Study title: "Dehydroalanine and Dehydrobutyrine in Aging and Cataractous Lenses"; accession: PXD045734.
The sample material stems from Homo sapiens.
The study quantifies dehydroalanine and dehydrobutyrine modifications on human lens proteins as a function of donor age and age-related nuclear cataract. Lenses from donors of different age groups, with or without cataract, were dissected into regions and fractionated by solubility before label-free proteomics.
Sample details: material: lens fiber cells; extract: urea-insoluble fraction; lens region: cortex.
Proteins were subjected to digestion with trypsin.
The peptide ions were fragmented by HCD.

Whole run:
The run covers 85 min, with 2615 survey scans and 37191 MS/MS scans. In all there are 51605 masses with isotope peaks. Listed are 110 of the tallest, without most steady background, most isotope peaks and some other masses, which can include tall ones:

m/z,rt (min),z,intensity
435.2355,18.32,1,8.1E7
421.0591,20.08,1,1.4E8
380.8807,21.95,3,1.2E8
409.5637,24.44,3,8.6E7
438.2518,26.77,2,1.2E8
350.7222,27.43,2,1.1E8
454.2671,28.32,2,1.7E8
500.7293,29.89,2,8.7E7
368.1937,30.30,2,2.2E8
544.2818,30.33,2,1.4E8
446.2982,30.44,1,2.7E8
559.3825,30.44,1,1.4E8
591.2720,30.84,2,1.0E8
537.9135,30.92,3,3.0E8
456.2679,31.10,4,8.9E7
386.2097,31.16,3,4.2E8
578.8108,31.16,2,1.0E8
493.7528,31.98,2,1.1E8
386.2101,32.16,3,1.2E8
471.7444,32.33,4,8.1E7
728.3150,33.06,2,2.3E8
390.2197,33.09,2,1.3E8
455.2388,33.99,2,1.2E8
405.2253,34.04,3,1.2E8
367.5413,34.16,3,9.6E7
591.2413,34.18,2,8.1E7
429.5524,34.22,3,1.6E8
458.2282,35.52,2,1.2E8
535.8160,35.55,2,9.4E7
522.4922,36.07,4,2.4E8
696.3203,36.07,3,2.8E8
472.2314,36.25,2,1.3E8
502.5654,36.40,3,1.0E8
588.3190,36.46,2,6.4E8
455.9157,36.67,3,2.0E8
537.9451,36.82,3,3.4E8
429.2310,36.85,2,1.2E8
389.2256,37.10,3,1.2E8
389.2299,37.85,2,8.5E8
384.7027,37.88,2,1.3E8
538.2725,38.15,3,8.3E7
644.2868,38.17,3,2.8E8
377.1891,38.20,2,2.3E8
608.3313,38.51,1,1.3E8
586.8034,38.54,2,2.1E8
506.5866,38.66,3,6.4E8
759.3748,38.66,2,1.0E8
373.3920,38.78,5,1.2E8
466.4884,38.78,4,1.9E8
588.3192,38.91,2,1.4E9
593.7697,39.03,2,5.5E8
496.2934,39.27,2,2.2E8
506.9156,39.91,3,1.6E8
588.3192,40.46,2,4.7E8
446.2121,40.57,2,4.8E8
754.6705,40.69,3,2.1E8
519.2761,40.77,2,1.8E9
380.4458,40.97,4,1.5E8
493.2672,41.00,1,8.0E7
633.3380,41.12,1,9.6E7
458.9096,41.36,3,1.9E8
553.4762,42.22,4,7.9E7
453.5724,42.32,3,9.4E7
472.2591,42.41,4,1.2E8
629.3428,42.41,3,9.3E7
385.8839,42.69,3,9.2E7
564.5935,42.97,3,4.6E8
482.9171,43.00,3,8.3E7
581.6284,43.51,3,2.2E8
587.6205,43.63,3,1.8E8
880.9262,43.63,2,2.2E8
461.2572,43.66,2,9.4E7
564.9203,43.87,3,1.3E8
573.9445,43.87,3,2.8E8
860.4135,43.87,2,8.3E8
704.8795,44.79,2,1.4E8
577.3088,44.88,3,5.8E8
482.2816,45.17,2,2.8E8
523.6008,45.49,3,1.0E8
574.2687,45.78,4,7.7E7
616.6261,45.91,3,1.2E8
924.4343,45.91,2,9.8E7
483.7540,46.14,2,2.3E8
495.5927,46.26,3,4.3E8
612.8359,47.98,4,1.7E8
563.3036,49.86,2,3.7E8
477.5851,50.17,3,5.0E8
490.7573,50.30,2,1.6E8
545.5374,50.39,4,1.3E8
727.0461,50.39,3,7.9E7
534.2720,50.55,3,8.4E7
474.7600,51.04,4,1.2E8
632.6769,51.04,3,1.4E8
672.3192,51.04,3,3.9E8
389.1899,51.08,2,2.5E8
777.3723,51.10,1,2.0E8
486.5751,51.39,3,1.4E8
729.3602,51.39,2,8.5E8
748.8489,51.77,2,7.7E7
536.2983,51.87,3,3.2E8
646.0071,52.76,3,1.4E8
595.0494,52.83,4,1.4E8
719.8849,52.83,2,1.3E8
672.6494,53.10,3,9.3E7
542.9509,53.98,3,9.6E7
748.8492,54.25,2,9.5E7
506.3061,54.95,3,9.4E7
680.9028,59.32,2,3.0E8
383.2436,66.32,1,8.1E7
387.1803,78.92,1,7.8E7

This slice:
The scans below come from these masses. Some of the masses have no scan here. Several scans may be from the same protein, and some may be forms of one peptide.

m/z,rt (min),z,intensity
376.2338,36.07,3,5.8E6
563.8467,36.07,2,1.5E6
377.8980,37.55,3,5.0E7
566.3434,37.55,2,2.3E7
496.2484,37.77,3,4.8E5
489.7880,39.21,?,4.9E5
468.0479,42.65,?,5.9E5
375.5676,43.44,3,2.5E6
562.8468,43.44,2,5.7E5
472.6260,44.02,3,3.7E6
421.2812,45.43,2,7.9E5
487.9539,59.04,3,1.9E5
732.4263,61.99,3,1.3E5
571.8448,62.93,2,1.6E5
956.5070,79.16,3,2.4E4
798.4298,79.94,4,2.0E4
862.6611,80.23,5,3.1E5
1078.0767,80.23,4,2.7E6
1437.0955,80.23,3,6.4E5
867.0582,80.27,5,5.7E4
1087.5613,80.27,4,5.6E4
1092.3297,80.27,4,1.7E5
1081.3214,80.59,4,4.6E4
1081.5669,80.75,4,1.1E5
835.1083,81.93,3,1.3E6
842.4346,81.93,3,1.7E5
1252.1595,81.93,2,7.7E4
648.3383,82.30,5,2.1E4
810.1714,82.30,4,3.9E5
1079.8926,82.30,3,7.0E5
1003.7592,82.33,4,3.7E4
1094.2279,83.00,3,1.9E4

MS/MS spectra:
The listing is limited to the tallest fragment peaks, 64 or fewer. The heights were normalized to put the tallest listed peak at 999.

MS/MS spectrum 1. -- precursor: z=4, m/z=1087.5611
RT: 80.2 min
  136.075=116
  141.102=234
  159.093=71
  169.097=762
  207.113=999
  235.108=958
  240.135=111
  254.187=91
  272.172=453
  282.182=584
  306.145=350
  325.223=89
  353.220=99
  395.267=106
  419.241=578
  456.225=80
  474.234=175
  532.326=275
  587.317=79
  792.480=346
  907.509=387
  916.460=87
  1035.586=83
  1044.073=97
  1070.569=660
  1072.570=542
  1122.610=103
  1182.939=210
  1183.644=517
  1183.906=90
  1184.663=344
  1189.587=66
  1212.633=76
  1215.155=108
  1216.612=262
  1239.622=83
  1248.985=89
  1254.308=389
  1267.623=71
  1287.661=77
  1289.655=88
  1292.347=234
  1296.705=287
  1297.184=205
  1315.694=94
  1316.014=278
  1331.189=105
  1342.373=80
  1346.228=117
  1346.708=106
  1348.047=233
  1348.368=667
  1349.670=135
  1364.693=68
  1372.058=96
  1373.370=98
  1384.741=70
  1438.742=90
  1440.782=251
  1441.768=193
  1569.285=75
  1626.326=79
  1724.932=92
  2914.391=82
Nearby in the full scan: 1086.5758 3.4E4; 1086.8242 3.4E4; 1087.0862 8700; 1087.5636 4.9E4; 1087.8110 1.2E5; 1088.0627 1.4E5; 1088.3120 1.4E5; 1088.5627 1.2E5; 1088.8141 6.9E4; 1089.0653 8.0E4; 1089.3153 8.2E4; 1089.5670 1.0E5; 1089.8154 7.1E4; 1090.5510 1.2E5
Marked peaks: -
Likeliest peptide: not identified

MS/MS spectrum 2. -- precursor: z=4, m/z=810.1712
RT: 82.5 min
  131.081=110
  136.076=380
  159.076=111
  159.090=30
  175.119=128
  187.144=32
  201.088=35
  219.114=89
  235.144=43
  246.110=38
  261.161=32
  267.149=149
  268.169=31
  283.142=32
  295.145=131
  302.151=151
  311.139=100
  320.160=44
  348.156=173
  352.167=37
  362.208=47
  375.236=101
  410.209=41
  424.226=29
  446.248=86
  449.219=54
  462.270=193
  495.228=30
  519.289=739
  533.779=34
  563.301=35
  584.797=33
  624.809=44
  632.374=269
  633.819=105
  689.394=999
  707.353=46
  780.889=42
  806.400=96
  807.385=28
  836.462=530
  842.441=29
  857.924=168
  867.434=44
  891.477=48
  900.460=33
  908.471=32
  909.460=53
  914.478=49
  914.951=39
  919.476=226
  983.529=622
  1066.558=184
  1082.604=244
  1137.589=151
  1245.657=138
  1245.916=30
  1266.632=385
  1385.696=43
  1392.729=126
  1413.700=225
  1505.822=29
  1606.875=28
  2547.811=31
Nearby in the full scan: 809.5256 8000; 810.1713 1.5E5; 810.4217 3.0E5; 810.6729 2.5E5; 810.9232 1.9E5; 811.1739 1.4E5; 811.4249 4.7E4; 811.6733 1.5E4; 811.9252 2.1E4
Marked peaks: 175.12 y1+ | 375.24 y3+ | 462.27 y4+ | 519.29 y5+ | 632.37 y6+ | 689.39 y7+ | 836.46 y8+ | 983.53 y9+ | 1082.60 y10+ | 1245.66 y11+ | 1392.73 y12+ | 1505.82 y13+ | 1606.88 y14+ | 159.08 b2+ | 246.11 b3+ | 806.40 b7+ | 919.48 b8+ | 1066.56 b9+ | 533.78 b9++ | 1137.59 b10+ | 1266.63 b11+ | 633.82 b11++ | 1413.70 b12+ | 707.35 b12++ | 780.89 b13++ | 624.81 b11-H2O++ | 857.92 b15-H2O++ | 914.48 b16-H2O++ | 914.95 b16-NH3++ | 131.08 a2+ | 1385.70 a12+ | 201.09 internal AE | 219.11 internal FA | 261.16 internal IF | 267.15 internal FF-CO | 283.14 internal FY-CO | 295.15 internal FF | 302.15 internal FAT-H2O | 311.14 internal FY | 320.16 internal FAT | 348.16 internal FAE | 352.17 internal FFG | 362.21 internal TLF | 410.21 internal FYV | 424.23 internal LFY | 495.23 internal FAEF | 136.08 immonium Y | 159.09 immonium W
Likeliest peptide: SASFWRAIFAEFFATLFYVFFGLGSSLR
Confidence in the match: secure, 99%
Source protein: Lens fiber major intrinsic protein (MIP, P30301)

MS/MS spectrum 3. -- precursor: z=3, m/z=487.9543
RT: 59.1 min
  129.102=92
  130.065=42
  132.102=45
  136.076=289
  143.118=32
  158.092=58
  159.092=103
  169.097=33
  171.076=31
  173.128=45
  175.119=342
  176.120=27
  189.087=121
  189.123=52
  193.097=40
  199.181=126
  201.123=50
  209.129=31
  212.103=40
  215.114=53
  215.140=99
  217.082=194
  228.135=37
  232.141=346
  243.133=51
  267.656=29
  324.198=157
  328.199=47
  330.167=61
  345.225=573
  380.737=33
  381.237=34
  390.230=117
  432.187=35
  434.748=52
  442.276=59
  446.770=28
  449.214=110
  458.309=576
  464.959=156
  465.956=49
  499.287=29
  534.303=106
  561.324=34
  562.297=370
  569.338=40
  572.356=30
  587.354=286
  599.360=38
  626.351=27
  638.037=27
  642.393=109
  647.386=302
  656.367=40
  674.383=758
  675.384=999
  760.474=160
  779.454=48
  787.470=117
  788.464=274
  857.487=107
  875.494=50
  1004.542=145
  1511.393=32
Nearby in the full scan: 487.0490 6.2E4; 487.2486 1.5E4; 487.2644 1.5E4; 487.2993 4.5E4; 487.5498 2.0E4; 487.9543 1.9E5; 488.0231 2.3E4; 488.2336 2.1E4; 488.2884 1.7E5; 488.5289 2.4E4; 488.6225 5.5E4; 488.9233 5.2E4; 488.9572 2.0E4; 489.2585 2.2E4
Marked peaks: 175.12 y1+ | 232.14 y2+ | 345.23 y3+ | 458.31 y4+ | 587.35 y5+ | 674.38 y6+ | 787.47 y7+ | 449.21 b3+ | 562.30 b4+ | 675.38 b5+ | 788.46 b6+ | 875.49 b7+ | 1004.54 b8+ | 158.09 y1-NH3+ | 215.11 y2-NH3+ | 328.20 y3-NH3+ | 569.34 y5-H2O+ | 656.37 y6-H2O+ | 432.19 b3-NH3+ | 857.49 b7-H2O+ | 534.30 a4+ | 647.39 a5+ | 760.47 a6+ | 173.13 internal LS-CO | 189.09 internal SE-CO | 201.12 internal LS | 215.14 internal EL-CO | 217.08 internal SE | 243.13 internal EL | 330.17 internal LSE | 136.08 immonium Y
Likeliest peptide: YRELLLSELLGR
Confidence in the match: secure, 99%
Source protein: Winged helix repair factor 1 (WHR1, P49842)

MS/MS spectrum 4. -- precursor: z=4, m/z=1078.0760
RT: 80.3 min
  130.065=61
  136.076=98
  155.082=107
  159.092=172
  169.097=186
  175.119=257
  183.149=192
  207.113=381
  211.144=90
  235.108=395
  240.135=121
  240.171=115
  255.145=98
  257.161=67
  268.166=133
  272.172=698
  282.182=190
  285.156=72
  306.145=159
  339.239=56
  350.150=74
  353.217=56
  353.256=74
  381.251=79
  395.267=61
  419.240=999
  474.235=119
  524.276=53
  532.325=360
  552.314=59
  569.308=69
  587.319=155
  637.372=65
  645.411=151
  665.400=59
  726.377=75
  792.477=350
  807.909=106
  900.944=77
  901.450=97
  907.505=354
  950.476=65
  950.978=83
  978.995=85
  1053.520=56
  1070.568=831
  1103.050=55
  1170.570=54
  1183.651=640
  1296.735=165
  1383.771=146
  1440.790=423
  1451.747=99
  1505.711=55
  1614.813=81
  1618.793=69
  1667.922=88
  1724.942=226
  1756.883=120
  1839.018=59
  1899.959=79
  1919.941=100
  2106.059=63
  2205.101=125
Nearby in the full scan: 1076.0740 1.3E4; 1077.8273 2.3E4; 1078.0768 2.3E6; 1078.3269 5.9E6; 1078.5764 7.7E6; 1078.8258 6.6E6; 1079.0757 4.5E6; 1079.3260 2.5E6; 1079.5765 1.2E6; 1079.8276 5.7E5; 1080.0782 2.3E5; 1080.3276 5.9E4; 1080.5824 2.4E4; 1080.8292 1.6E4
Marked peaks: 175.12 y1+ | 272.17 y2+ | 419.24 y3+ | 532.33 y4+ | 645.41 y5+ | 792.48 y6+ | 907.51 y7+ | 1070.57 y8+ | 1183.65 y9+ | 1296.74 y10+ | 1383.77 y11+ | 1440.79 y12+ | 1667.92 y15+ | 1724.94 y16+ | 235.11 b2+ | 306.15 b3+ | 474.24 b5+ | 587.32 b6+ | 1756.88 b16+ | 1919.94 b17+ | 1053.52 b18++ | 2205.10 b19+ | 1103.05 b19++ | 255.15 y2-NH3+ | 569.31 b6-H2O+ | 207.11 a2+ | 155.08 internal GP | 169.10 internal AP | 183.15 internal PI-CO | 211.14 internal PI | 240.14 internal APA | 268.17 internal GPI | 282.18 internal PAI | 285.16 internal IGGG | 350.15 internal YW | 353.22 internal APAI | 381.25 internal GPII | 395.27 internal PAIL | 136.08 immonium Y | 159.09 immonium W
Likeliest peptide: SFAPAILTGNFTNHWVYWVGPIIGGGLGSLLYDFLLFPR
Confidence in the match: secure, 99%
Source protein: Lens fiber major intrinsic protein (MIP, P30301)

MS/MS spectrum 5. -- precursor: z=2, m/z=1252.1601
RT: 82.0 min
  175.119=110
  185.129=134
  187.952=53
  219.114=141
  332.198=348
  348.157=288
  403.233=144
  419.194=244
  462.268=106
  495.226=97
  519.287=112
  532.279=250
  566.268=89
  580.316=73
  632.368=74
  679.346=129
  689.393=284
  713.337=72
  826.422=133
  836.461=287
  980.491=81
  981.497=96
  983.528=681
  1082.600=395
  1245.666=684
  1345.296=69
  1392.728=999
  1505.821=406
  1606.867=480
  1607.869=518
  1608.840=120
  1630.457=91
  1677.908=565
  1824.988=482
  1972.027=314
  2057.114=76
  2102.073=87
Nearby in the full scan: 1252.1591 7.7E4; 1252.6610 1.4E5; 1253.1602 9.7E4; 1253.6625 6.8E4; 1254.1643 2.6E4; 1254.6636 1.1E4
Relative to scan 2, the neutral mass is about 734.35 Da lighter. Shared peaks include scan 2's y7+, y8+, y9+, y10+, y11+, y12+, y13+ and y14+. Shifted by that mass: scan 2's b8+ to 185.13 (b2+ here), b9+ to 332.20 (b3+ here), b10+ to 403.23 (b4+ here), b11+ to 532.28 (b5+ here), b12+ to 679.35 (b6+ here).
Marked peaks: 175.12 y1+ | 462.27 y4+ | 519.29 y5+ | 632.37 y6+ | 689.39 y7+ | 836.46 y8+ | 983.53 y9+ | 1082.60 y10+ | 1245.67 y11+ | 1392.73 y12+ | 1505.82 y13+ | 1606.87 y14+ | 1677.91 y15+ | 1824.99 y16+ | 1972.03 y17+ | 185.13 b2+ | 332.20 b3+ | 403.23 b4+ | 532.28 b5+ | 679.35 b6+ | 826.42 b7+ | 980.49 b9-H2O+ | 219.11 internal FA | 348.16 internal FAE | 495.23 internal FAEF | 981.50 b9-H2O+ M+1 | 1607.87 y14+ M+1
Likeliest peptide: AIFAEFFATLFYVFFGLGSSLR
Confidence in the match: secure, 99%
Source protein: Lens fiber major intrinsic protein (MIP, P30301)

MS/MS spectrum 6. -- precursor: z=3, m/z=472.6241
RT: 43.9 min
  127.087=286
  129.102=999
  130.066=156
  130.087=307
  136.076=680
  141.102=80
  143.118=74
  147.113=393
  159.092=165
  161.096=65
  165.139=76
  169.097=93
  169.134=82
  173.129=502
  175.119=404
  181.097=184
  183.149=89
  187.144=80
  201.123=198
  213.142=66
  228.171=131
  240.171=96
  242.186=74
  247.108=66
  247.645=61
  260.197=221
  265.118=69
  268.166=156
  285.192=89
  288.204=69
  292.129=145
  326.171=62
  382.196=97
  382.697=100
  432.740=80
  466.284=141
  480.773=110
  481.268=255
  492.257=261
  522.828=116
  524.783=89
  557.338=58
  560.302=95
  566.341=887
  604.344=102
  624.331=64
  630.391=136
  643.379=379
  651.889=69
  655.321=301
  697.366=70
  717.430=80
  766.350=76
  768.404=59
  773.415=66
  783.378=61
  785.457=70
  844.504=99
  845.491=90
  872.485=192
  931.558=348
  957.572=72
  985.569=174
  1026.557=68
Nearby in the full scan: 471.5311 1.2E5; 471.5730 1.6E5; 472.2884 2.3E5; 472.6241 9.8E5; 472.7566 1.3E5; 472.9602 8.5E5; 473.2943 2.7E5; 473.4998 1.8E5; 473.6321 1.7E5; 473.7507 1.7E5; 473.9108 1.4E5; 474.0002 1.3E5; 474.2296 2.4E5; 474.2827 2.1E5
Marked peaks: 147.11 y1+ | 260.20 y2+ | 931.56 y8+ | 466.28 y8++ | 522.83 y9++ | 566.34 y10++ | 651.89 y11++ | 285.19 b2+ | 129.10 y1-H2O+ | 130.09 y1-NH3+ | 242.19 y2-H2O+ | 557.34 y10-H2O++ | 643.38 y11-NH3++ | 268.17 b2-NH3+
Likeliest peptide: LK[Carbamyl]SISERLSVLK
Confidence in the match: favoured, 75%
Competing matches: [Carbamyl]-LKSISERLSVLK (outside chance, 10%)
Source protein: Lens fiber major intrinsic protein (MIP, P30301)

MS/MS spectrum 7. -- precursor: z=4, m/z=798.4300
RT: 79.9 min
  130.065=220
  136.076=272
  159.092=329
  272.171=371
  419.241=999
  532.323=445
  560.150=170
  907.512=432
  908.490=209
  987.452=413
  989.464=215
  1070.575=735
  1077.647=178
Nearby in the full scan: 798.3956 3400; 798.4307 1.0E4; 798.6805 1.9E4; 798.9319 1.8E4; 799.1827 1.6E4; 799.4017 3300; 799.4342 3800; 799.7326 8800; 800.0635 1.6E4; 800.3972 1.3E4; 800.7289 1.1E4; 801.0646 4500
Relative to scan 4, this peptide measures about 1118.58 Da lighter. Shared peaks include that scan's y2+, y3+, y4+, y7+ and y8+.
Marked peaks: 272.17 y2+ | 419.24 y3+ | 532.32 y4+ | 907.51 y7+ | 1070.58 y8+ | 987.45 b7+ | 136.08 immonium Y | 159.09 immonium W
Likeliest peptide: TNHWVYWVGPIIGGGLGSLLYDFLLFPR
Confidence in the match: uncertain, 60%
Competing matches: something unlisted (uncertain, 40%)
Source protein: Lens fiber major intrinsic protein (MIP, P30301), if the peptide is right

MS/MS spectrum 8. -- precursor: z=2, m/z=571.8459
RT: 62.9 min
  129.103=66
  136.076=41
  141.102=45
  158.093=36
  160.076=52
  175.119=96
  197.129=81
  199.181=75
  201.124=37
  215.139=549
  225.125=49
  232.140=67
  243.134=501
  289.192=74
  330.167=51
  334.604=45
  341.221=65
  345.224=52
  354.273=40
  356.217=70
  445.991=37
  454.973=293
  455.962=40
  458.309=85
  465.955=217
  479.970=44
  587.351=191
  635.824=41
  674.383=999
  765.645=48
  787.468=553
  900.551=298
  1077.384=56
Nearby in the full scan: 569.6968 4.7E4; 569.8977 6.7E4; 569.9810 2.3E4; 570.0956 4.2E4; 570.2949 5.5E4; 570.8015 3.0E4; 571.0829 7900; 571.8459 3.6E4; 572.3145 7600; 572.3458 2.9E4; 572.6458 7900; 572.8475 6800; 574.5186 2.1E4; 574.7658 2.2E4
Compared with scan 3, the neutral mass is about 319.16 Da lighter. Recurring here: scan 3's y1+, y2+, y3+, y4+, y5+, y6+ and y7+. Shifted by that mass: that scan's b4+ to 243.13 (b2+ here), b5+ to 356.22 (b3+ here).
Marked peaks: 175.12 y1+ | 232.14 y2+ | 345.22 y3+ | 458.31 y4+ | 587.35 y5+ | 674.38 y6+ | 787.47 y7+ | 900.55 y8+ | 243.13 b2+ | 356.22 b3+ | 158.09 y1-NH3+ | 225.13 b2-H2O+ | 215.14 a2+ | 201.12 internal LS | 330.17 internal LSE
Likeliest peptide: ELLLSELLGR
Confidence in the match: secure, 99%
Source protein: Winged helix repair factor 1 (WHR1, P49842)

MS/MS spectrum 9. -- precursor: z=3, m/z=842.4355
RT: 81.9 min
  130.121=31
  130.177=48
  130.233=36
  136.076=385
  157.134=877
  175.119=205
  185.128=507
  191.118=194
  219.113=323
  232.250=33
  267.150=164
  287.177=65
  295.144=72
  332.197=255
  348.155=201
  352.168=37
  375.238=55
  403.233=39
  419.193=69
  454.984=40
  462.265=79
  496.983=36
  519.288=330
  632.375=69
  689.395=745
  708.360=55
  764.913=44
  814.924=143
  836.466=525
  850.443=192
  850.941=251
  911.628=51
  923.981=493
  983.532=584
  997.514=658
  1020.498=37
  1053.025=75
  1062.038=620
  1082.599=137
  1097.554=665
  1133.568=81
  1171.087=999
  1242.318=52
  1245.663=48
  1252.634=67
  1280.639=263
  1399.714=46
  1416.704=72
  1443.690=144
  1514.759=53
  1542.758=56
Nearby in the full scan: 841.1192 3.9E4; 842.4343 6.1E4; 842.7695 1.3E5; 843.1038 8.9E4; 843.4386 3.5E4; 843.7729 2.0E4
Marked peaks: -
Likeliest peptide: unidentified

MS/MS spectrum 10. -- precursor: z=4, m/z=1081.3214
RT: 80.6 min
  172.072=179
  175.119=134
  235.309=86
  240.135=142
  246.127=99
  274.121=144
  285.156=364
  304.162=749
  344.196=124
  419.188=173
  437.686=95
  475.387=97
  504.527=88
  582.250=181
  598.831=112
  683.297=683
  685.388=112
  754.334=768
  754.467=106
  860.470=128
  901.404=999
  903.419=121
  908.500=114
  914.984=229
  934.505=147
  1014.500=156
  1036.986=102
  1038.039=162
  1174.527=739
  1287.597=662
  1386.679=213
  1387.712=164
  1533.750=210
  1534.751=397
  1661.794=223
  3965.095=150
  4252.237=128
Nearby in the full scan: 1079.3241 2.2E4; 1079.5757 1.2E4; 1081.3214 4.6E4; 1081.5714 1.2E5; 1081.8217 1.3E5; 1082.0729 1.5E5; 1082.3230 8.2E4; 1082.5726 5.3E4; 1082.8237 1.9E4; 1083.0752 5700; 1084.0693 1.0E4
Marked peaks: 175.12 y1+ | 304.16 y2+ | 419.19 y3+ | 582.25 y4+ | 683.30 y5+ | 754.33 y6+ | 901.40 y7+ | 1014.50 y8+ | 1174.53 y9+ | 1287.60 y10+ | 1386.68 y11+ | 1533.75 y12+ | 1661.79 y13+ | 172.07 b2+ | 285.16 b3+ | 934.51 b9+ | 685.39 b14-H2O++ | 914.98 b19-NH3++ | 246.13 internal LC[Carbamidomethyl]-CO | 274.12 internal LC[Carbamidomethyl]
Likeliest peptide: GNLALNTLHPAVSVGQATTVEIFLTLQFVLC[Carbamidomethyl]IFATYDER
Confidence in the match: probable, 90%
Source protein: Lens fiber major intrinsic protein (MIP, P30301)

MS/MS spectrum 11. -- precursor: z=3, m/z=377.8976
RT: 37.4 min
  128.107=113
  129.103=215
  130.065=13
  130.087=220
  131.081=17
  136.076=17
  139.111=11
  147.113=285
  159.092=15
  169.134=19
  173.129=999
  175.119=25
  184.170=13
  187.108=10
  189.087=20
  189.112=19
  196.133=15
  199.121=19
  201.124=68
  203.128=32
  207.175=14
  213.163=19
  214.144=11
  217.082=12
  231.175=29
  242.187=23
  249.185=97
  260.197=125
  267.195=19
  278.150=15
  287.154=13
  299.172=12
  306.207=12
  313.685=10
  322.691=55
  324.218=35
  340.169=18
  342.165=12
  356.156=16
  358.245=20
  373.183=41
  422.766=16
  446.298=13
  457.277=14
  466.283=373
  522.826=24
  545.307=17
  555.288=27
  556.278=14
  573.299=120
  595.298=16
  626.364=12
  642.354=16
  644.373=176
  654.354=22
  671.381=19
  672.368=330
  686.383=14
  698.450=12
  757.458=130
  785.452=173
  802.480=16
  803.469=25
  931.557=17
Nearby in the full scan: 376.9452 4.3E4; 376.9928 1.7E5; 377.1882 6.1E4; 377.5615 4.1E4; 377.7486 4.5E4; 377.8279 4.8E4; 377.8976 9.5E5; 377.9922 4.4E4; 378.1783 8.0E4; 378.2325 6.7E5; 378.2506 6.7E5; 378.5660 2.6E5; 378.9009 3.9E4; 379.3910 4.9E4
Marked peaks: 147.11 y1+ | 260.20 y2+ | 446.30 y4+ | 358.25 y6++ | 422.77 y7++ | 931.56 y8+ | 466.28 y8++ | 522.83 y9++ | 201.12 b2+ | 573.30 b5+ | 287.15 b5++ | 686.38 b6+ | 129.10 y1-H2O+ | 130.09 y1-NH3+ | 242.19 y2-H2O+ | 698.45 y6-NH3+ | 457.28 y8-H2O++ | 555.29 b5-H2O+ | 556.28 b5-NH3+ | 278.15 b5-H2O++ | 173.13 a2+ | 545.31 a5+ | 187.11 internal SV | 189.09 internal SE-CO | 217.08 internal SE | 373.18 internal SER
Likeliest peptide: SISERLSVLK
Confidence in the match: secure, 99%
Source protein: Lens fiber major intrinsic protein (MIP, P30301)

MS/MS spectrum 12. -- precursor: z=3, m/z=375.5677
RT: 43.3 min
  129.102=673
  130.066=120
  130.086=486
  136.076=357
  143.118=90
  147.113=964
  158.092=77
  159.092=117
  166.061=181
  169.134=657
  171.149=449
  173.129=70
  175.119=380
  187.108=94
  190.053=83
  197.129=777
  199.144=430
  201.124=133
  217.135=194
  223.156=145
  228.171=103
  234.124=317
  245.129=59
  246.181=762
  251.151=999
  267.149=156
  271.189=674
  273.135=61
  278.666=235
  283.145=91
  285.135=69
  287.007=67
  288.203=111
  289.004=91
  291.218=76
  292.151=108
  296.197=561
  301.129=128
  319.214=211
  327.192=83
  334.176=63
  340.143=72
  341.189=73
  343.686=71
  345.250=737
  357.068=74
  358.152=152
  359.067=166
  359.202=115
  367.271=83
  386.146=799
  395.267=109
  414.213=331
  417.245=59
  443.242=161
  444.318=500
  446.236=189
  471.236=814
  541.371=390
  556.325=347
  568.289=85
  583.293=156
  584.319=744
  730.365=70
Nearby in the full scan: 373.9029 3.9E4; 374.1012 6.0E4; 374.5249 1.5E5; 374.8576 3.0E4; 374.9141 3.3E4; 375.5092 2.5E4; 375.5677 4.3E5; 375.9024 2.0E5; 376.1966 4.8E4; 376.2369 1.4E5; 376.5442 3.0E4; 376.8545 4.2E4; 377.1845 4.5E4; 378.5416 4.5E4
Marked peaks: 147.11 y1+ | 246.18 y2+ | 345.25 y3+ | 173.13 y3++ | 444.32 y4+ | 541.37 y5+ | 271.19 y5++ | 251.15 b2+ | 414.21 b3+ | 471.24 b4+ | 584.32 b5+ | 341.19 b6++ | 129.10 y1-H2O+ | 130.09 y1-NH3+ | 228.17 y2-H2O+ | 223.16 a2+ | 443.24 a4+ | 556.33 a5+ | 169.13 internal PV-CO | 171.15 internal VV-CO | 197.13 internal PV | 199.14 internal VV | 273.14 internal HY-CO | 296.20 internal PVV | 301.13 internal HY | 334.18 internal YGL | 358.15 internal HYG | 395.27 internal PVVV | 136.08 immonium Y
Likeliest peptide: LHYGLPVVVK
Confidence in the match: secure, 99%
Source protein: Catenin beta-1 (CTNNB1, P35222)

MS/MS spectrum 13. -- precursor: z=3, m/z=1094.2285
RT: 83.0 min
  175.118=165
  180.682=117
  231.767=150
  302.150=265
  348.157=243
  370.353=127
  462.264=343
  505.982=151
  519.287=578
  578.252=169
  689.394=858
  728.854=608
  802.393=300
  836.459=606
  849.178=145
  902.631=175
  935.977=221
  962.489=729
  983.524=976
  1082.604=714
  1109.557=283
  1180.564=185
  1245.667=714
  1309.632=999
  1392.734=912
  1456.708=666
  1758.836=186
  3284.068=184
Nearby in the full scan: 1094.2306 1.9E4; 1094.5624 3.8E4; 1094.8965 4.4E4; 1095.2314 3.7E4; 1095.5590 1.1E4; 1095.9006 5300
Marked peaks: 175.12 y1+ | 462.26 y4+ | 519.29 y5+ | 689.39 y7+ | 836.46 y8+ | 983.52 y9+ | 1082.60 y10+ | 1245.67 y11+ | 1392.73 y12+ | 962.49 b8+ | 1109.56 b9+ | 1309.63 b11+ | 1456.71 b12+ | 728.85 b12++ | 802.39 b13++ | 1758.84 b15-NH3+ | 935.98 b16-H2O++ | 348.16 internal FAE
Likeliest peptide: [Carbamyl]-SASFWRAIFAEFFATLFYVFFGLGSSLR
Confidence in the match: outside chance, 35%
Competing matches: something unlisted (favoured, 65%)
Source protein: Lens fiber major intrinsic protein (MIP, P30301), if the peptide is right

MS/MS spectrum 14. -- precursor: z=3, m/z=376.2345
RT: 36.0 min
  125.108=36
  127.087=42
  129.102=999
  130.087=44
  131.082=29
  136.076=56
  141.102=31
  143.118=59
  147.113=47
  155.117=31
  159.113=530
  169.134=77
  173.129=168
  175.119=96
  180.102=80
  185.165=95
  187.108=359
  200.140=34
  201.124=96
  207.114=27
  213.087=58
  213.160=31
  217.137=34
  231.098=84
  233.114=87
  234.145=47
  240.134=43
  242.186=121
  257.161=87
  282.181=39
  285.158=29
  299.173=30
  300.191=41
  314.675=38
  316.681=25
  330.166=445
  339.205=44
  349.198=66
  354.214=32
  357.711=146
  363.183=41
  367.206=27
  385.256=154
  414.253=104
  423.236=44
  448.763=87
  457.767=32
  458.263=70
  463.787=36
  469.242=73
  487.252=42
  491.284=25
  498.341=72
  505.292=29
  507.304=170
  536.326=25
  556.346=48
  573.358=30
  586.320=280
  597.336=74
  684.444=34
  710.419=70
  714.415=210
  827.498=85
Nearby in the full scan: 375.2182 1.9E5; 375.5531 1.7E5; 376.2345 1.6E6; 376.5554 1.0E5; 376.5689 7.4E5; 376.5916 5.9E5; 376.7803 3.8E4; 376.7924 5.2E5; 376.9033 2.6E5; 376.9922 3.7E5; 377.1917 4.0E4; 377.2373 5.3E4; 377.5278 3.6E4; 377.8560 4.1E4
Marked peaks: 233.11 y2+ | 330.17 y3+ | 458.26 y4+ | 586.32 y6+ | 714.42 y7+ | 357.71 y7++ | 827.50 y8+ | 414.25 y8++ | 463.79 y9++ | 507.30 y10++ | 201.12 b2+ | 300.19 b3+ | 349.20 y7-NH3++ | 282.18 b3-H2O+ | 173.13 a2+ | 257.16 internal KGA | 354.21 internal GAKP | 385.26 internal KGAK
Likeliest peptide: LSVLKGAKPDV
Confidence in the match: secure, 99%
Source protein: Lens fiber major intrinsic protein (MIP, P30301)

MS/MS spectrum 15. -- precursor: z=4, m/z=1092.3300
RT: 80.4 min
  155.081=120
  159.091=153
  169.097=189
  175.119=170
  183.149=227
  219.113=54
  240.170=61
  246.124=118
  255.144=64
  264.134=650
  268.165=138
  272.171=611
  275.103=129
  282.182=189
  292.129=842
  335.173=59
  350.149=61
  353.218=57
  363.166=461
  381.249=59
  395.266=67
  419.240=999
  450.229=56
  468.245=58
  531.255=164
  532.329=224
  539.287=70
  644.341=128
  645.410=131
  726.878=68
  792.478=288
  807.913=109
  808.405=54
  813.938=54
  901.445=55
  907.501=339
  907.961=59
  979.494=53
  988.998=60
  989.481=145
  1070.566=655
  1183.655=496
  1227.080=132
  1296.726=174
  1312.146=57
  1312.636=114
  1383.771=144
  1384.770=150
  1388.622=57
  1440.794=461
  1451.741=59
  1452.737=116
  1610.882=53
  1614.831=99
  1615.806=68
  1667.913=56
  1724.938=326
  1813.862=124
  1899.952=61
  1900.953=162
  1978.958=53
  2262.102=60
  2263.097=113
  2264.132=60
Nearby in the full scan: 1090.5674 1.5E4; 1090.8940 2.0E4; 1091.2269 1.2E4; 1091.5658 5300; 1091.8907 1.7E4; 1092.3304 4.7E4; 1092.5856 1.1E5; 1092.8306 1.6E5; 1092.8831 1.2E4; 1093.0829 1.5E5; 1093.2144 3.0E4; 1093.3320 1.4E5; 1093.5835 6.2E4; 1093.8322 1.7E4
Relative to scan 4, this peptide measures about 57.02 Da heavier. Recurring here: scan 4's y7+, y8+, y9+, y10+, y11+, y12+, y15+ and y16+. Shifted by that mass: scan 4's b2+ to 292.13, b3+ to 363.17, b5+ to 531.26, b6+ to 644.34, b19+ to 2262.10.
Marked peaks: 175.12 y1+ | 272.17 y2+ | 419.24 y3+ | 532.33 y4+ | 645.41 y5+ | 792.48 y6+ | 907.50 y7+ | 1070.57 y8+ | 1183.66 y9+ | 1296.73 y10+ | 1383.77 y11+ | 1440.79 y12+ | 1610.88 y14+ | 1667.91 y15+ | 1724.94 y16+ | 292.13 b2+ | 363.17 b3+ | 531.26 b5+ | 644.34 b6+ | 989.00 b17++ | 2262.10 b19+ | 255.14 y2-NH3+ | 264.13 a2+ | 335.17 a3+ | 155.08 internal GP | 169.10 internal AP | 219.11 internal FA | 268.17 internal GPI | 282.18 internal PAI | 350.15 internal YW | 353.22 internal APAI | 381.25 internal GPII | 395.27 internal PAIL | 159.09 immonium W | 1384.77 y11+ M+1 | 2263.10 b19+ M+1
Likeliest peptide: [Carbamidomethyl]-SFAPAILTGNFTNHWVYWVGPIIGGGLGSLLYDFLLFPR
Confidence in the match: favoured, 70%
Competing matches: something unlisted (outside chance, 30%)
Source protein: Lens fiber major intrinsic protein (MIP, P30301), if the peptide is right

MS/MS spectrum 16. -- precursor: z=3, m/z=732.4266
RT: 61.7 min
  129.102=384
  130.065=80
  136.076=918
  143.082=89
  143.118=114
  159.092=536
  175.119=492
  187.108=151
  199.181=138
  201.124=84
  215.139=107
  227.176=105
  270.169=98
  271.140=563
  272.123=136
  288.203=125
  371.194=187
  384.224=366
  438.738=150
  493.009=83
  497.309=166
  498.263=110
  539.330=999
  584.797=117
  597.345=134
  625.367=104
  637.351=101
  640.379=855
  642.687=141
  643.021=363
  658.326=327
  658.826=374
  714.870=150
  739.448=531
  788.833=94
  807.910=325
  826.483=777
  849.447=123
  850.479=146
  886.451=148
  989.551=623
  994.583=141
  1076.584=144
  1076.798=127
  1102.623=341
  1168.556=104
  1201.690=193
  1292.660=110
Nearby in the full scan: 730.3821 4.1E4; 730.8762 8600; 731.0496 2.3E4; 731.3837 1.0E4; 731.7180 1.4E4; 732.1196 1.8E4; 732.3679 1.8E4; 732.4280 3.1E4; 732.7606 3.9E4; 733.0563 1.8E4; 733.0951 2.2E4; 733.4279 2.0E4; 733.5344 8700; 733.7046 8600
Marked peaks: 175.12 y1+ | 539.33 y5+ | 270.17 y5++ | 640.38 y6+ | 739.45 y7+ | 826.48 y8+ | 989.55 y9+ | 1102.62 y10+ | 1201.69 y11+ | 143.08 b2+ | 271.14 b3+ | 384.22 b4+ | 497.31 b5+ | 625.37 b7+ | 187.11 internal SV | 199.18 internal LL-CO | 201.12 internal VT | 227.18 internal LL | 136.08 immonium Y
Likeliest peptide: AAQLLGAVAGAAVLYSVTPPAVR
Confidence in the match: secure, 99%
Source protein: Lens fiber major intrinsic protein (MIP, P30301)

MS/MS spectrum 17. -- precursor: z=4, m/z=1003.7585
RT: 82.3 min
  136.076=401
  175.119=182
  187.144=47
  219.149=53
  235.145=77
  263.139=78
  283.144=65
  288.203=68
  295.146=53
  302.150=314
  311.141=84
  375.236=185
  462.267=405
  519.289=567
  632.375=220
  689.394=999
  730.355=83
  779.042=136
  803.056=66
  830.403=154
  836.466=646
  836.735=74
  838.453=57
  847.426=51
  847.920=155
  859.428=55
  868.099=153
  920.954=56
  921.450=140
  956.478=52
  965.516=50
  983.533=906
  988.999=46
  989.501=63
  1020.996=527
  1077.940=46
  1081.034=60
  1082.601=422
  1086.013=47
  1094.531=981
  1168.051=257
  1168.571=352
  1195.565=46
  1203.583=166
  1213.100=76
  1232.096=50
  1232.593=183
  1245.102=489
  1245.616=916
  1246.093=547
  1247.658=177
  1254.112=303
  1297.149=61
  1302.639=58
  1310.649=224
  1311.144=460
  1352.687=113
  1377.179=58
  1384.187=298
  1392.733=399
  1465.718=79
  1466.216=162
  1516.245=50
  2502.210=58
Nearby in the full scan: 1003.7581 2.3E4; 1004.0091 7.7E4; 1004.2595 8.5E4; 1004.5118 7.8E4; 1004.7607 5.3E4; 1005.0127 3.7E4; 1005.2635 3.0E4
Marked peaks: -
Likeliest peptide: none found

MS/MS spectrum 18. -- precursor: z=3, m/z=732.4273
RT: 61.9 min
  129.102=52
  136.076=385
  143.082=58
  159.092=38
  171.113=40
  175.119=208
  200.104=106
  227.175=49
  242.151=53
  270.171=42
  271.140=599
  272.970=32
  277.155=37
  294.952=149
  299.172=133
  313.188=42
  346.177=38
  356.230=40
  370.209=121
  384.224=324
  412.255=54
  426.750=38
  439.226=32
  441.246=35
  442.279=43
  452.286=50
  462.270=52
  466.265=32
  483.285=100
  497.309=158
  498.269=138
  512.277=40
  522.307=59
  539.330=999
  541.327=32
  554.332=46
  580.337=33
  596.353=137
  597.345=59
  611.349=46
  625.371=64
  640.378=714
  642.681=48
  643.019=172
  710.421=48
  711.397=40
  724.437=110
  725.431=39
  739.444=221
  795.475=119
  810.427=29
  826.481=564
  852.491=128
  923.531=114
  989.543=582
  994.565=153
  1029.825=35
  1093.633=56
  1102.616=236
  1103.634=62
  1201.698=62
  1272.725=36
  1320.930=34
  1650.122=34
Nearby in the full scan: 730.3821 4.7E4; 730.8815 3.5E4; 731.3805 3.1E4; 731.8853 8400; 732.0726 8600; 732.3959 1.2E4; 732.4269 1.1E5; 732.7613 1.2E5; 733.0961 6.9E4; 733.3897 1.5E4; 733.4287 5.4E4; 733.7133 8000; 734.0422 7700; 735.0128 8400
The same precursor as scan 16 and at about the same time. Recurring here: scan 16's y5+, y5++, y6+, y7+, y8+, y9+, y10+ and y11+.
Marked peaks: 175.12 y1+ | 442.28 y4+ | 539.33 y5+ | 270.17 y5++ | 640.38 y6+ | 739.44 y7+ | 826.48 y8+ | 989.54 y9+ | 1102.62 y10+ | 1201.70 y11+ | 1272.73 y12+ | 143.08 b2+ | 271.14 b3+ | 384.22 b4+ | 497.31 b5+ | 554.33 b6+ | 625.37 b7+ | 724.44 b8+ | 795.48 b9+ | 852.49 b10+ | 923.53 b11+ | 994.57 b12+ | 1093.63 b13+ | 522.31 y5-NH3+ | 356.23 a4+ | 171.11 internal LG | 200.10 internal AQ | 227.18 internal LL | 242.15 internal QL | 277.16 internal LY | 299.17 internal GAVA | 313.19 internal AQL | 412.26 internal QLLG | 136.08 immonium Y
Likeliest peptide: AAQLLGAVAGAAVLYSVTPPAVR
Confidence in the match: secure, 99%
Source protein: Lens fiber major intrinsic protein (MIP, P30301)

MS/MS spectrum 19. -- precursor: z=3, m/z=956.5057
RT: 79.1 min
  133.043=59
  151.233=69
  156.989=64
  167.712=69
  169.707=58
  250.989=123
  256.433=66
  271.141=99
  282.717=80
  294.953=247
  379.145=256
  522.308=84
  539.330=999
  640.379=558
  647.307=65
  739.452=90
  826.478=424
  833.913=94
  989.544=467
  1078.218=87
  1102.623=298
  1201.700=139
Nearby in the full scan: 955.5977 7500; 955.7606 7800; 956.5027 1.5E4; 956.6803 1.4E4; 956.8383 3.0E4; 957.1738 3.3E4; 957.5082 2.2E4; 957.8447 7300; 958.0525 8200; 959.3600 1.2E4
Against scan 18, the neutral mass is about 672.24 Da heavier. The peaks in common include that scan's y5+, y6+, y7+, y8+, y9+, y10+ and y11+.
Marked peaks: 539.33 y5+ | 640.38 y6+ | 739.45 y7+ | 826.48 y8+ | 989.54 y9+ | 1102.62 y10+ | 1201.70 y11+ | 379.15 b3+ | 522.31 y5-NH3+ | 271.14 internal AAQ | 133.04 immonium C(cam)
Likeliest peptide: AFC[Carbamidomethyl]YMAAQLLGAVAGAAVLYSVTPPAVR
Confidence in the match: probable, 90%
Source protein: Lens fiber major intrinsic protein (MIP, P30301)

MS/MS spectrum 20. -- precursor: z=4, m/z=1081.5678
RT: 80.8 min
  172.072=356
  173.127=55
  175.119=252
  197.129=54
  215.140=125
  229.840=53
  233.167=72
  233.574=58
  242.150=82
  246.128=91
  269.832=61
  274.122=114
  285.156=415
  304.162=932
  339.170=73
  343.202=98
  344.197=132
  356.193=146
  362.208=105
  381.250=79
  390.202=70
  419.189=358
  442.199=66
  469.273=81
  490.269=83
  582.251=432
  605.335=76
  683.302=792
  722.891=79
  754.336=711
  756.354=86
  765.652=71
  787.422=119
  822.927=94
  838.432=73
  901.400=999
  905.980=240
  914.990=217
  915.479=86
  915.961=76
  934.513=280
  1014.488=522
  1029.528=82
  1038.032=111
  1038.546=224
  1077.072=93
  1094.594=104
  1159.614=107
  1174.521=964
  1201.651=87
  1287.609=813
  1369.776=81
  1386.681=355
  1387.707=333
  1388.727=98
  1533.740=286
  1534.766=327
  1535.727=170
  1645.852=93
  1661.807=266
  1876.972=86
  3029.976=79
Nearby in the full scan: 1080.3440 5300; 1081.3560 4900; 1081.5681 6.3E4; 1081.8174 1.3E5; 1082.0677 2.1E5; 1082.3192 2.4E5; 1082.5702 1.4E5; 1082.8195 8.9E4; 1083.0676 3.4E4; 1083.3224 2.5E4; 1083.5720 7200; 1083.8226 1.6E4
Relative to scan 10, this peptide measures about 0.99 Da heavier. Recurring here: scan 10's y6+, y7+, y8+, y9+, y10+, y11+, y12+ and y13+.
Marked peaks: 175.12 y1+ | 304.16 y2+ | 419.19 y3+ | 582.25 y4+ | 683.30 y5+ | 754.34 y6+ | 901.40 y7+ | 1014.49 y8+ | 1174.52 y9+ | 1287.61 y10+ | 1386.68 y11+ | 1533.74 y12+ | 1661.81 y13+ | 172.07 b2+ | 285.16 b3+ | 356.19 b4+ | 469.27 b5+ | 934.51 b9+ | 722.89 b15++ | 787.42 b16++ | 1038.03 b21++ | 1094.59 b22++ | 442.20 y7-H2O++ | 339.17 b4-NH3+ | 1369.78 b14-H2O+ | 914.99 b19-H2O++ | 915.48 b19-NH3++ | 1029.53 b21-NH3++ | 1159.61 b23-NH3++ | 1077.07 p-H2O++++ | 197.13 internal TL-H2O | 215.14 internal TL | 242.15 internal LQ | 246.13 internal LC[Carbamidomethyl]-CO | 274.12 internal LC[Carbamidomethyl] | 344.20 internal FLT-H2O | 362.21 internal FLT | 390.20 internal EIF | 490.27 internal TLQF
Likeliest peptide: GNLALNTLHPAVSVGQ[Deamidated]ATTVEIFLTLQFVLC[Carbamidomethyl]IFATYDER
Confidence in the match: probable, 85%
Competing matches: something unlisted (outside chance, 15%)
Source protein: Lens fiber major intrinsic protein (MIP, P30301)

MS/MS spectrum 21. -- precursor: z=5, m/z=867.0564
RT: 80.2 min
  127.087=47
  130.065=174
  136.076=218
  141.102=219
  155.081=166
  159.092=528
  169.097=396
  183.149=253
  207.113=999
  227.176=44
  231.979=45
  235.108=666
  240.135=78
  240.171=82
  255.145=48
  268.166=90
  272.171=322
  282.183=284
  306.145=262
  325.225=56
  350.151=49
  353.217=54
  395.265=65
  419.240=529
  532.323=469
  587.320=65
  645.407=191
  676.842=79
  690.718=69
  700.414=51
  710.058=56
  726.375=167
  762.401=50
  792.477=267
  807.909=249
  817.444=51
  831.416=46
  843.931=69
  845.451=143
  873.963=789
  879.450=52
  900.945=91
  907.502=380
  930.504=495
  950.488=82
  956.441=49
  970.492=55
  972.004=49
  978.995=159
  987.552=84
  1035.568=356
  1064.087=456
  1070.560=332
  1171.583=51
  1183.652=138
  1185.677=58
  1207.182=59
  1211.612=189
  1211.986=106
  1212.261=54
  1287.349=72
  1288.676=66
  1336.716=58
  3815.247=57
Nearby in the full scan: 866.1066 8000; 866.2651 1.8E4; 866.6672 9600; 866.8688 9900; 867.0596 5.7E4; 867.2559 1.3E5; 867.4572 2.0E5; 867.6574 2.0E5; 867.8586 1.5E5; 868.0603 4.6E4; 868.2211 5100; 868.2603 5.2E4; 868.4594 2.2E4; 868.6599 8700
Marked peaks: -
Likeliest peptide: unknown

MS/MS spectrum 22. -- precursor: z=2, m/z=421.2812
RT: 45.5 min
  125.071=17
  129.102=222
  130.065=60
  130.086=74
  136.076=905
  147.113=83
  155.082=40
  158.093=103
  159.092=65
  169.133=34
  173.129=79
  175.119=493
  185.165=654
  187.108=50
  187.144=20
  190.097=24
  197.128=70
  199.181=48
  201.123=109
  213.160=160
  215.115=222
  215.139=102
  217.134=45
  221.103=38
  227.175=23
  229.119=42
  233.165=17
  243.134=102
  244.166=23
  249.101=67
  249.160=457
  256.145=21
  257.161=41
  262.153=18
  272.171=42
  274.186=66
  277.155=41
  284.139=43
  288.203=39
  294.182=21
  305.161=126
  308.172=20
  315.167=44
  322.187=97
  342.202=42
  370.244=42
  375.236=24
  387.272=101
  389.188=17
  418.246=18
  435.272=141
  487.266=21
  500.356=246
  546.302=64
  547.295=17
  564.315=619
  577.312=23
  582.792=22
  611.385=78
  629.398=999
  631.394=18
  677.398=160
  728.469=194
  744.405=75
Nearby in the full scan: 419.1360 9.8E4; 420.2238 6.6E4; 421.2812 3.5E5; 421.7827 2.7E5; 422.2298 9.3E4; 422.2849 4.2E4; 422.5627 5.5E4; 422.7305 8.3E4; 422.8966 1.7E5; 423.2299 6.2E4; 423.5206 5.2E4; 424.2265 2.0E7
Marked peaks: 175.12 y1+ | 274.19 y2+ | 387.27 y3+ | 500.36 y4+ | 629.40 y5+ | 728.47 y6+ | 213.16 b2+ | 342.20 b3+ | 158.09 y1-NH3+ | 257.16 y2-NH3+ | 370.24 y3-NH3+ | 185.17 a2+
Likeliest peptide: LVQ[Deamidated]LLVR
Confidence in the match: secure, 98%
Source protein: Catenin beta-1 (CTNNB1, P35222) (or a close relative)

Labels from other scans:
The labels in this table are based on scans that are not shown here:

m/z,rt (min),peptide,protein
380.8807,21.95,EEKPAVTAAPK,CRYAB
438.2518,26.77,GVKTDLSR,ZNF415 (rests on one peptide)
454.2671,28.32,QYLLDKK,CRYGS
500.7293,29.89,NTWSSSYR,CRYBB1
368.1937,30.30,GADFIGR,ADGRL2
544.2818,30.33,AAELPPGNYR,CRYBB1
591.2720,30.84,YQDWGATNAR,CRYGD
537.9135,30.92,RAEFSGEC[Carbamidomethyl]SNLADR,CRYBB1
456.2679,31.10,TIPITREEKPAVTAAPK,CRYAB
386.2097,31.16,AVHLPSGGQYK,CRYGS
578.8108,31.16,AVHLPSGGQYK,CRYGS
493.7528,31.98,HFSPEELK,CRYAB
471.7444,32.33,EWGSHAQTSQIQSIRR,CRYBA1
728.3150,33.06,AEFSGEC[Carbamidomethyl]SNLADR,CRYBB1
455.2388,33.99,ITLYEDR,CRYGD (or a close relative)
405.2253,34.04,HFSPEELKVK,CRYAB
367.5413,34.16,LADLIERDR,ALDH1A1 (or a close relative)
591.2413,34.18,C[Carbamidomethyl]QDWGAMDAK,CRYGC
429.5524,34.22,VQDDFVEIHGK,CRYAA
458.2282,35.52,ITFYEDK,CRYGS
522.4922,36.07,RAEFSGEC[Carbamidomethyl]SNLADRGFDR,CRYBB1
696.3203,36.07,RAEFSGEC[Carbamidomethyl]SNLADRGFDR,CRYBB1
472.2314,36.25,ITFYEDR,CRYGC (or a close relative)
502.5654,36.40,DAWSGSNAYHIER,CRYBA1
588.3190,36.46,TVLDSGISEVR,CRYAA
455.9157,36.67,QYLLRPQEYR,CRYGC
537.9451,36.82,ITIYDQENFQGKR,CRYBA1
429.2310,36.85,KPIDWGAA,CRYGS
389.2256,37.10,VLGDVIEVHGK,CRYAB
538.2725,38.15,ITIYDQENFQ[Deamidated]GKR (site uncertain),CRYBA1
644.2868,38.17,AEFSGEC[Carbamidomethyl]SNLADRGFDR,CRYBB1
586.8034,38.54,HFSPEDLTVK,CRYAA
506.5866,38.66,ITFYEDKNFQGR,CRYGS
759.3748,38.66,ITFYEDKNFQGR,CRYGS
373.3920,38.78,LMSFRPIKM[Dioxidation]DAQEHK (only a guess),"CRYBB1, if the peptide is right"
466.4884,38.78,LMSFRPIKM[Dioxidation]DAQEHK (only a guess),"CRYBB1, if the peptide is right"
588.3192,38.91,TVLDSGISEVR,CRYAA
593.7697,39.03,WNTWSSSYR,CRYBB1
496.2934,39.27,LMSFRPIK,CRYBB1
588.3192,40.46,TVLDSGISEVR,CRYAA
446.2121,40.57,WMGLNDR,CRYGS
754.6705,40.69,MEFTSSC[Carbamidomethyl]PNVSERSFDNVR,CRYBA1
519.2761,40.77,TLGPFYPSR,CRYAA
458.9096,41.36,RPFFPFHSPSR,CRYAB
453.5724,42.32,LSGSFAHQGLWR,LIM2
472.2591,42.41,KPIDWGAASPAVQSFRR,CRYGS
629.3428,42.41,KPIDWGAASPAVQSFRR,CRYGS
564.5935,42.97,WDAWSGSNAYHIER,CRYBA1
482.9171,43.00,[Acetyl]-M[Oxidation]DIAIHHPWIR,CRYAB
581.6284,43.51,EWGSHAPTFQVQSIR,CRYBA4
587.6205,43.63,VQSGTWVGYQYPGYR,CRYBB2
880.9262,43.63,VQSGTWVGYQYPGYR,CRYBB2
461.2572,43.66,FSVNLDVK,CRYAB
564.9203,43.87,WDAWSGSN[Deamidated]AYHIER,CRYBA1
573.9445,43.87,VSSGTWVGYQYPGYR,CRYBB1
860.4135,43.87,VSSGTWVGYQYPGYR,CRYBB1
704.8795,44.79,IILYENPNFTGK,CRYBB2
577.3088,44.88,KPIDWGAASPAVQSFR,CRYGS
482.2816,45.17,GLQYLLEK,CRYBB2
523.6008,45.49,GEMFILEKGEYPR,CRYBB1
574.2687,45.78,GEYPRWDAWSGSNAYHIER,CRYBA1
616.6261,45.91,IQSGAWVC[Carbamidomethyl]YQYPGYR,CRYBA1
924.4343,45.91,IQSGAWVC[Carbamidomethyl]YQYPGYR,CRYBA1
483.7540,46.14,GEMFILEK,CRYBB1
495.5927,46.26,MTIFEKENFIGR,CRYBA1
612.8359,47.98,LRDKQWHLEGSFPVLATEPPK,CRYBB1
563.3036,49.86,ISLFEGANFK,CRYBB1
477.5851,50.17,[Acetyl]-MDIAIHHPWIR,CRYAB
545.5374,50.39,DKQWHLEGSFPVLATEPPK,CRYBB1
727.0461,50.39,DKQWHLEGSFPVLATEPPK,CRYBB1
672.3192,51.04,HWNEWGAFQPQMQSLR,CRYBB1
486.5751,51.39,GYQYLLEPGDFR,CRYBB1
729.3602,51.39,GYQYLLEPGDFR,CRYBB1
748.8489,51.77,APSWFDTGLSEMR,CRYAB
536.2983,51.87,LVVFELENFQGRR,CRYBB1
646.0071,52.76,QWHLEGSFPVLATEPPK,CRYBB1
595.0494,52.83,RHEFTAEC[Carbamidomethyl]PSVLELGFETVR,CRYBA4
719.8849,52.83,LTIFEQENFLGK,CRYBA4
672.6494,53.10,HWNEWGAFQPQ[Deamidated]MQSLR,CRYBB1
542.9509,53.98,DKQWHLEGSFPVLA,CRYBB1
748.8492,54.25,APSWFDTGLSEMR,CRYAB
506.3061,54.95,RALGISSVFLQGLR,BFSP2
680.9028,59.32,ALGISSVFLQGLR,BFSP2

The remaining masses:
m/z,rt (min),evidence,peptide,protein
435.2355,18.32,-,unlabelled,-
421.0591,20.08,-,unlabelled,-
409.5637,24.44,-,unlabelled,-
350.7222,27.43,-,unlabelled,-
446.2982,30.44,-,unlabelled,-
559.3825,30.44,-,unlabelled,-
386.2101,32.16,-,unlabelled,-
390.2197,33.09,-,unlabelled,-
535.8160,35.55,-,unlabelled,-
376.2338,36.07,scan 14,LSVLKGAKPDV,MIP
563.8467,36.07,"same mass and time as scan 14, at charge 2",LSVLKGAKPDV,MIP
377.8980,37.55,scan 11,SISERLSVLK,MIP
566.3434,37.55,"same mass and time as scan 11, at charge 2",SISERLSVLK,MIP
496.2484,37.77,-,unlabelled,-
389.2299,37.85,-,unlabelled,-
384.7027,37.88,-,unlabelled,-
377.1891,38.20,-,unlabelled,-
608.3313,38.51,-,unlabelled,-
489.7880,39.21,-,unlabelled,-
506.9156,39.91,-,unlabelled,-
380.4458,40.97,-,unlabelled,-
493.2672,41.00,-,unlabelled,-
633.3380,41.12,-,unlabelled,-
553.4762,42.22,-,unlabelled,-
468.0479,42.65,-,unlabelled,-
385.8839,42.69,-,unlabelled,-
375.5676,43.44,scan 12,LHYGLPVVVK,CTNNB1
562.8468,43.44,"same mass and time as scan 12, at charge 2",LHYGLPVVVK,CTNNB1
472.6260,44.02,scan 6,LK[Carbamyl]SISERLSVLK (site uncertain),MIP
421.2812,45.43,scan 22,LVQ[Deamidated]LLVR,CTNNB1 (or a close relative)
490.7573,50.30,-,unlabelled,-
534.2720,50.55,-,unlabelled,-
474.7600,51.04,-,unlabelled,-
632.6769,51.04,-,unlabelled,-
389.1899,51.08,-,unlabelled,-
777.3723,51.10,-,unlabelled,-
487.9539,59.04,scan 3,YRELLLSELLGR,WHR1
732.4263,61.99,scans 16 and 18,AAQLLGAVAGAAVLYSVTPPAVR,MIP
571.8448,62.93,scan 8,ELLLSELLGR,WHR1
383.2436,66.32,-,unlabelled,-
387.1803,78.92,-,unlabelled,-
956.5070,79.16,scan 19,AFC[Carbamidomethyl]YMAAQLLGAVAGAAVLYSVTPPAVR,MIP
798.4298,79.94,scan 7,TNHWVYWVGPIIGGGLGSLLYDFLLFPR (uncertain),"MIP, if the peptide is right"
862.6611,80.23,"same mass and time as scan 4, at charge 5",SFAPAILTGNFTNHWVYWVGPIIGGGLGSLLYDFLLFPR,MIP
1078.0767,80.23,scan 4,SFAPAILTGNFTNHWVYWVGPIIGGGLGSLLYDFLLFPR,MIP
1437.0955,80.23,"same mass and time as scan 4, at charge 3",SFAPAILTGNFTNHWVYWVGPIIGGGLGSLLYDFLLFPR,MIP
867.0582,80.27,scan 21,unlabelled,-
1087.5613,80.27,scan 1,unlabelled,-
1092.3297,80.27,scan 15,[Carbamidomethyl]-SFAPAILTGNFTNHWVYWVGPIIGGGLGSLLYDFLLFPR (uncertain),"MIP, if the peptide is right"
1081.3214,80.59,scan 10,GNLALNTLHPAVSVGQATTVEIFLTLQFVLC[Carbamidomethyl]IFATYDER,MIP
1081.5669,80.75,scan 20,GNLALNTLHPAVSVGQ[Deamidated]ATTVEIFLTLQFVLC[Carbamidomethyl]IFATYDER,MIP
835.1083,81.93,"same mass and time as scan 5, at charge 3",AIFAEFFATLFYVFFGLGSSLR,MIP
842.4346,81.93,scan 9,unlabelled,-
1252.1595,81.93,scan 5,AIFAEFFATLFYVFFGLGSSLR,MIP
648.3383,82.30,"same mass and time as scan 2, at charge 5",SASFWRAIFAEFFATLFYVFFGLGSSLR,MIP
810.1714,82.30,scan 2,SASFWRAIFAEFFATLFYVFFGLGSSLR,MIP
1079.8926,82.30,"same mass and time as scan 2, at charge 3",SASFWRAIFAEFFATLFYVFFGLGSSLR,MIP
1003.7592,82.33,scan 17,unlabelled,-
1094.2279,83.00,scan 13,[Carbamyl]-SASFWRAIFAEFFATLFYVFFGLGSSLR (only a guess),"MIP, if the peptide is right"

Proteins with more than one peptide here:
- Scans 2, 4, 5, 6, 10, 11, 14, 16, 18, 19 and 20: 9 peptides of Lens fiber major intrinsic protein (MIP, P30301). These scans cover residues 6-33, 86-152 and 188-244 of its 263 residues. Scans 7, 13 and 15 may belong here too.
- Scans 3 and 8: 2 peptides of Winged helix repair factor 1 (WHR1, P49842). These scans cover residues 204-215 of its 254 residues.
- Scans 12 and 22: 2 peptides of Catenin beta-1 (CTNNB1, P35222). These scans cover residues 487-496 and 536-542 of its 781 residues. 1 of the peptides could also come from a close relative.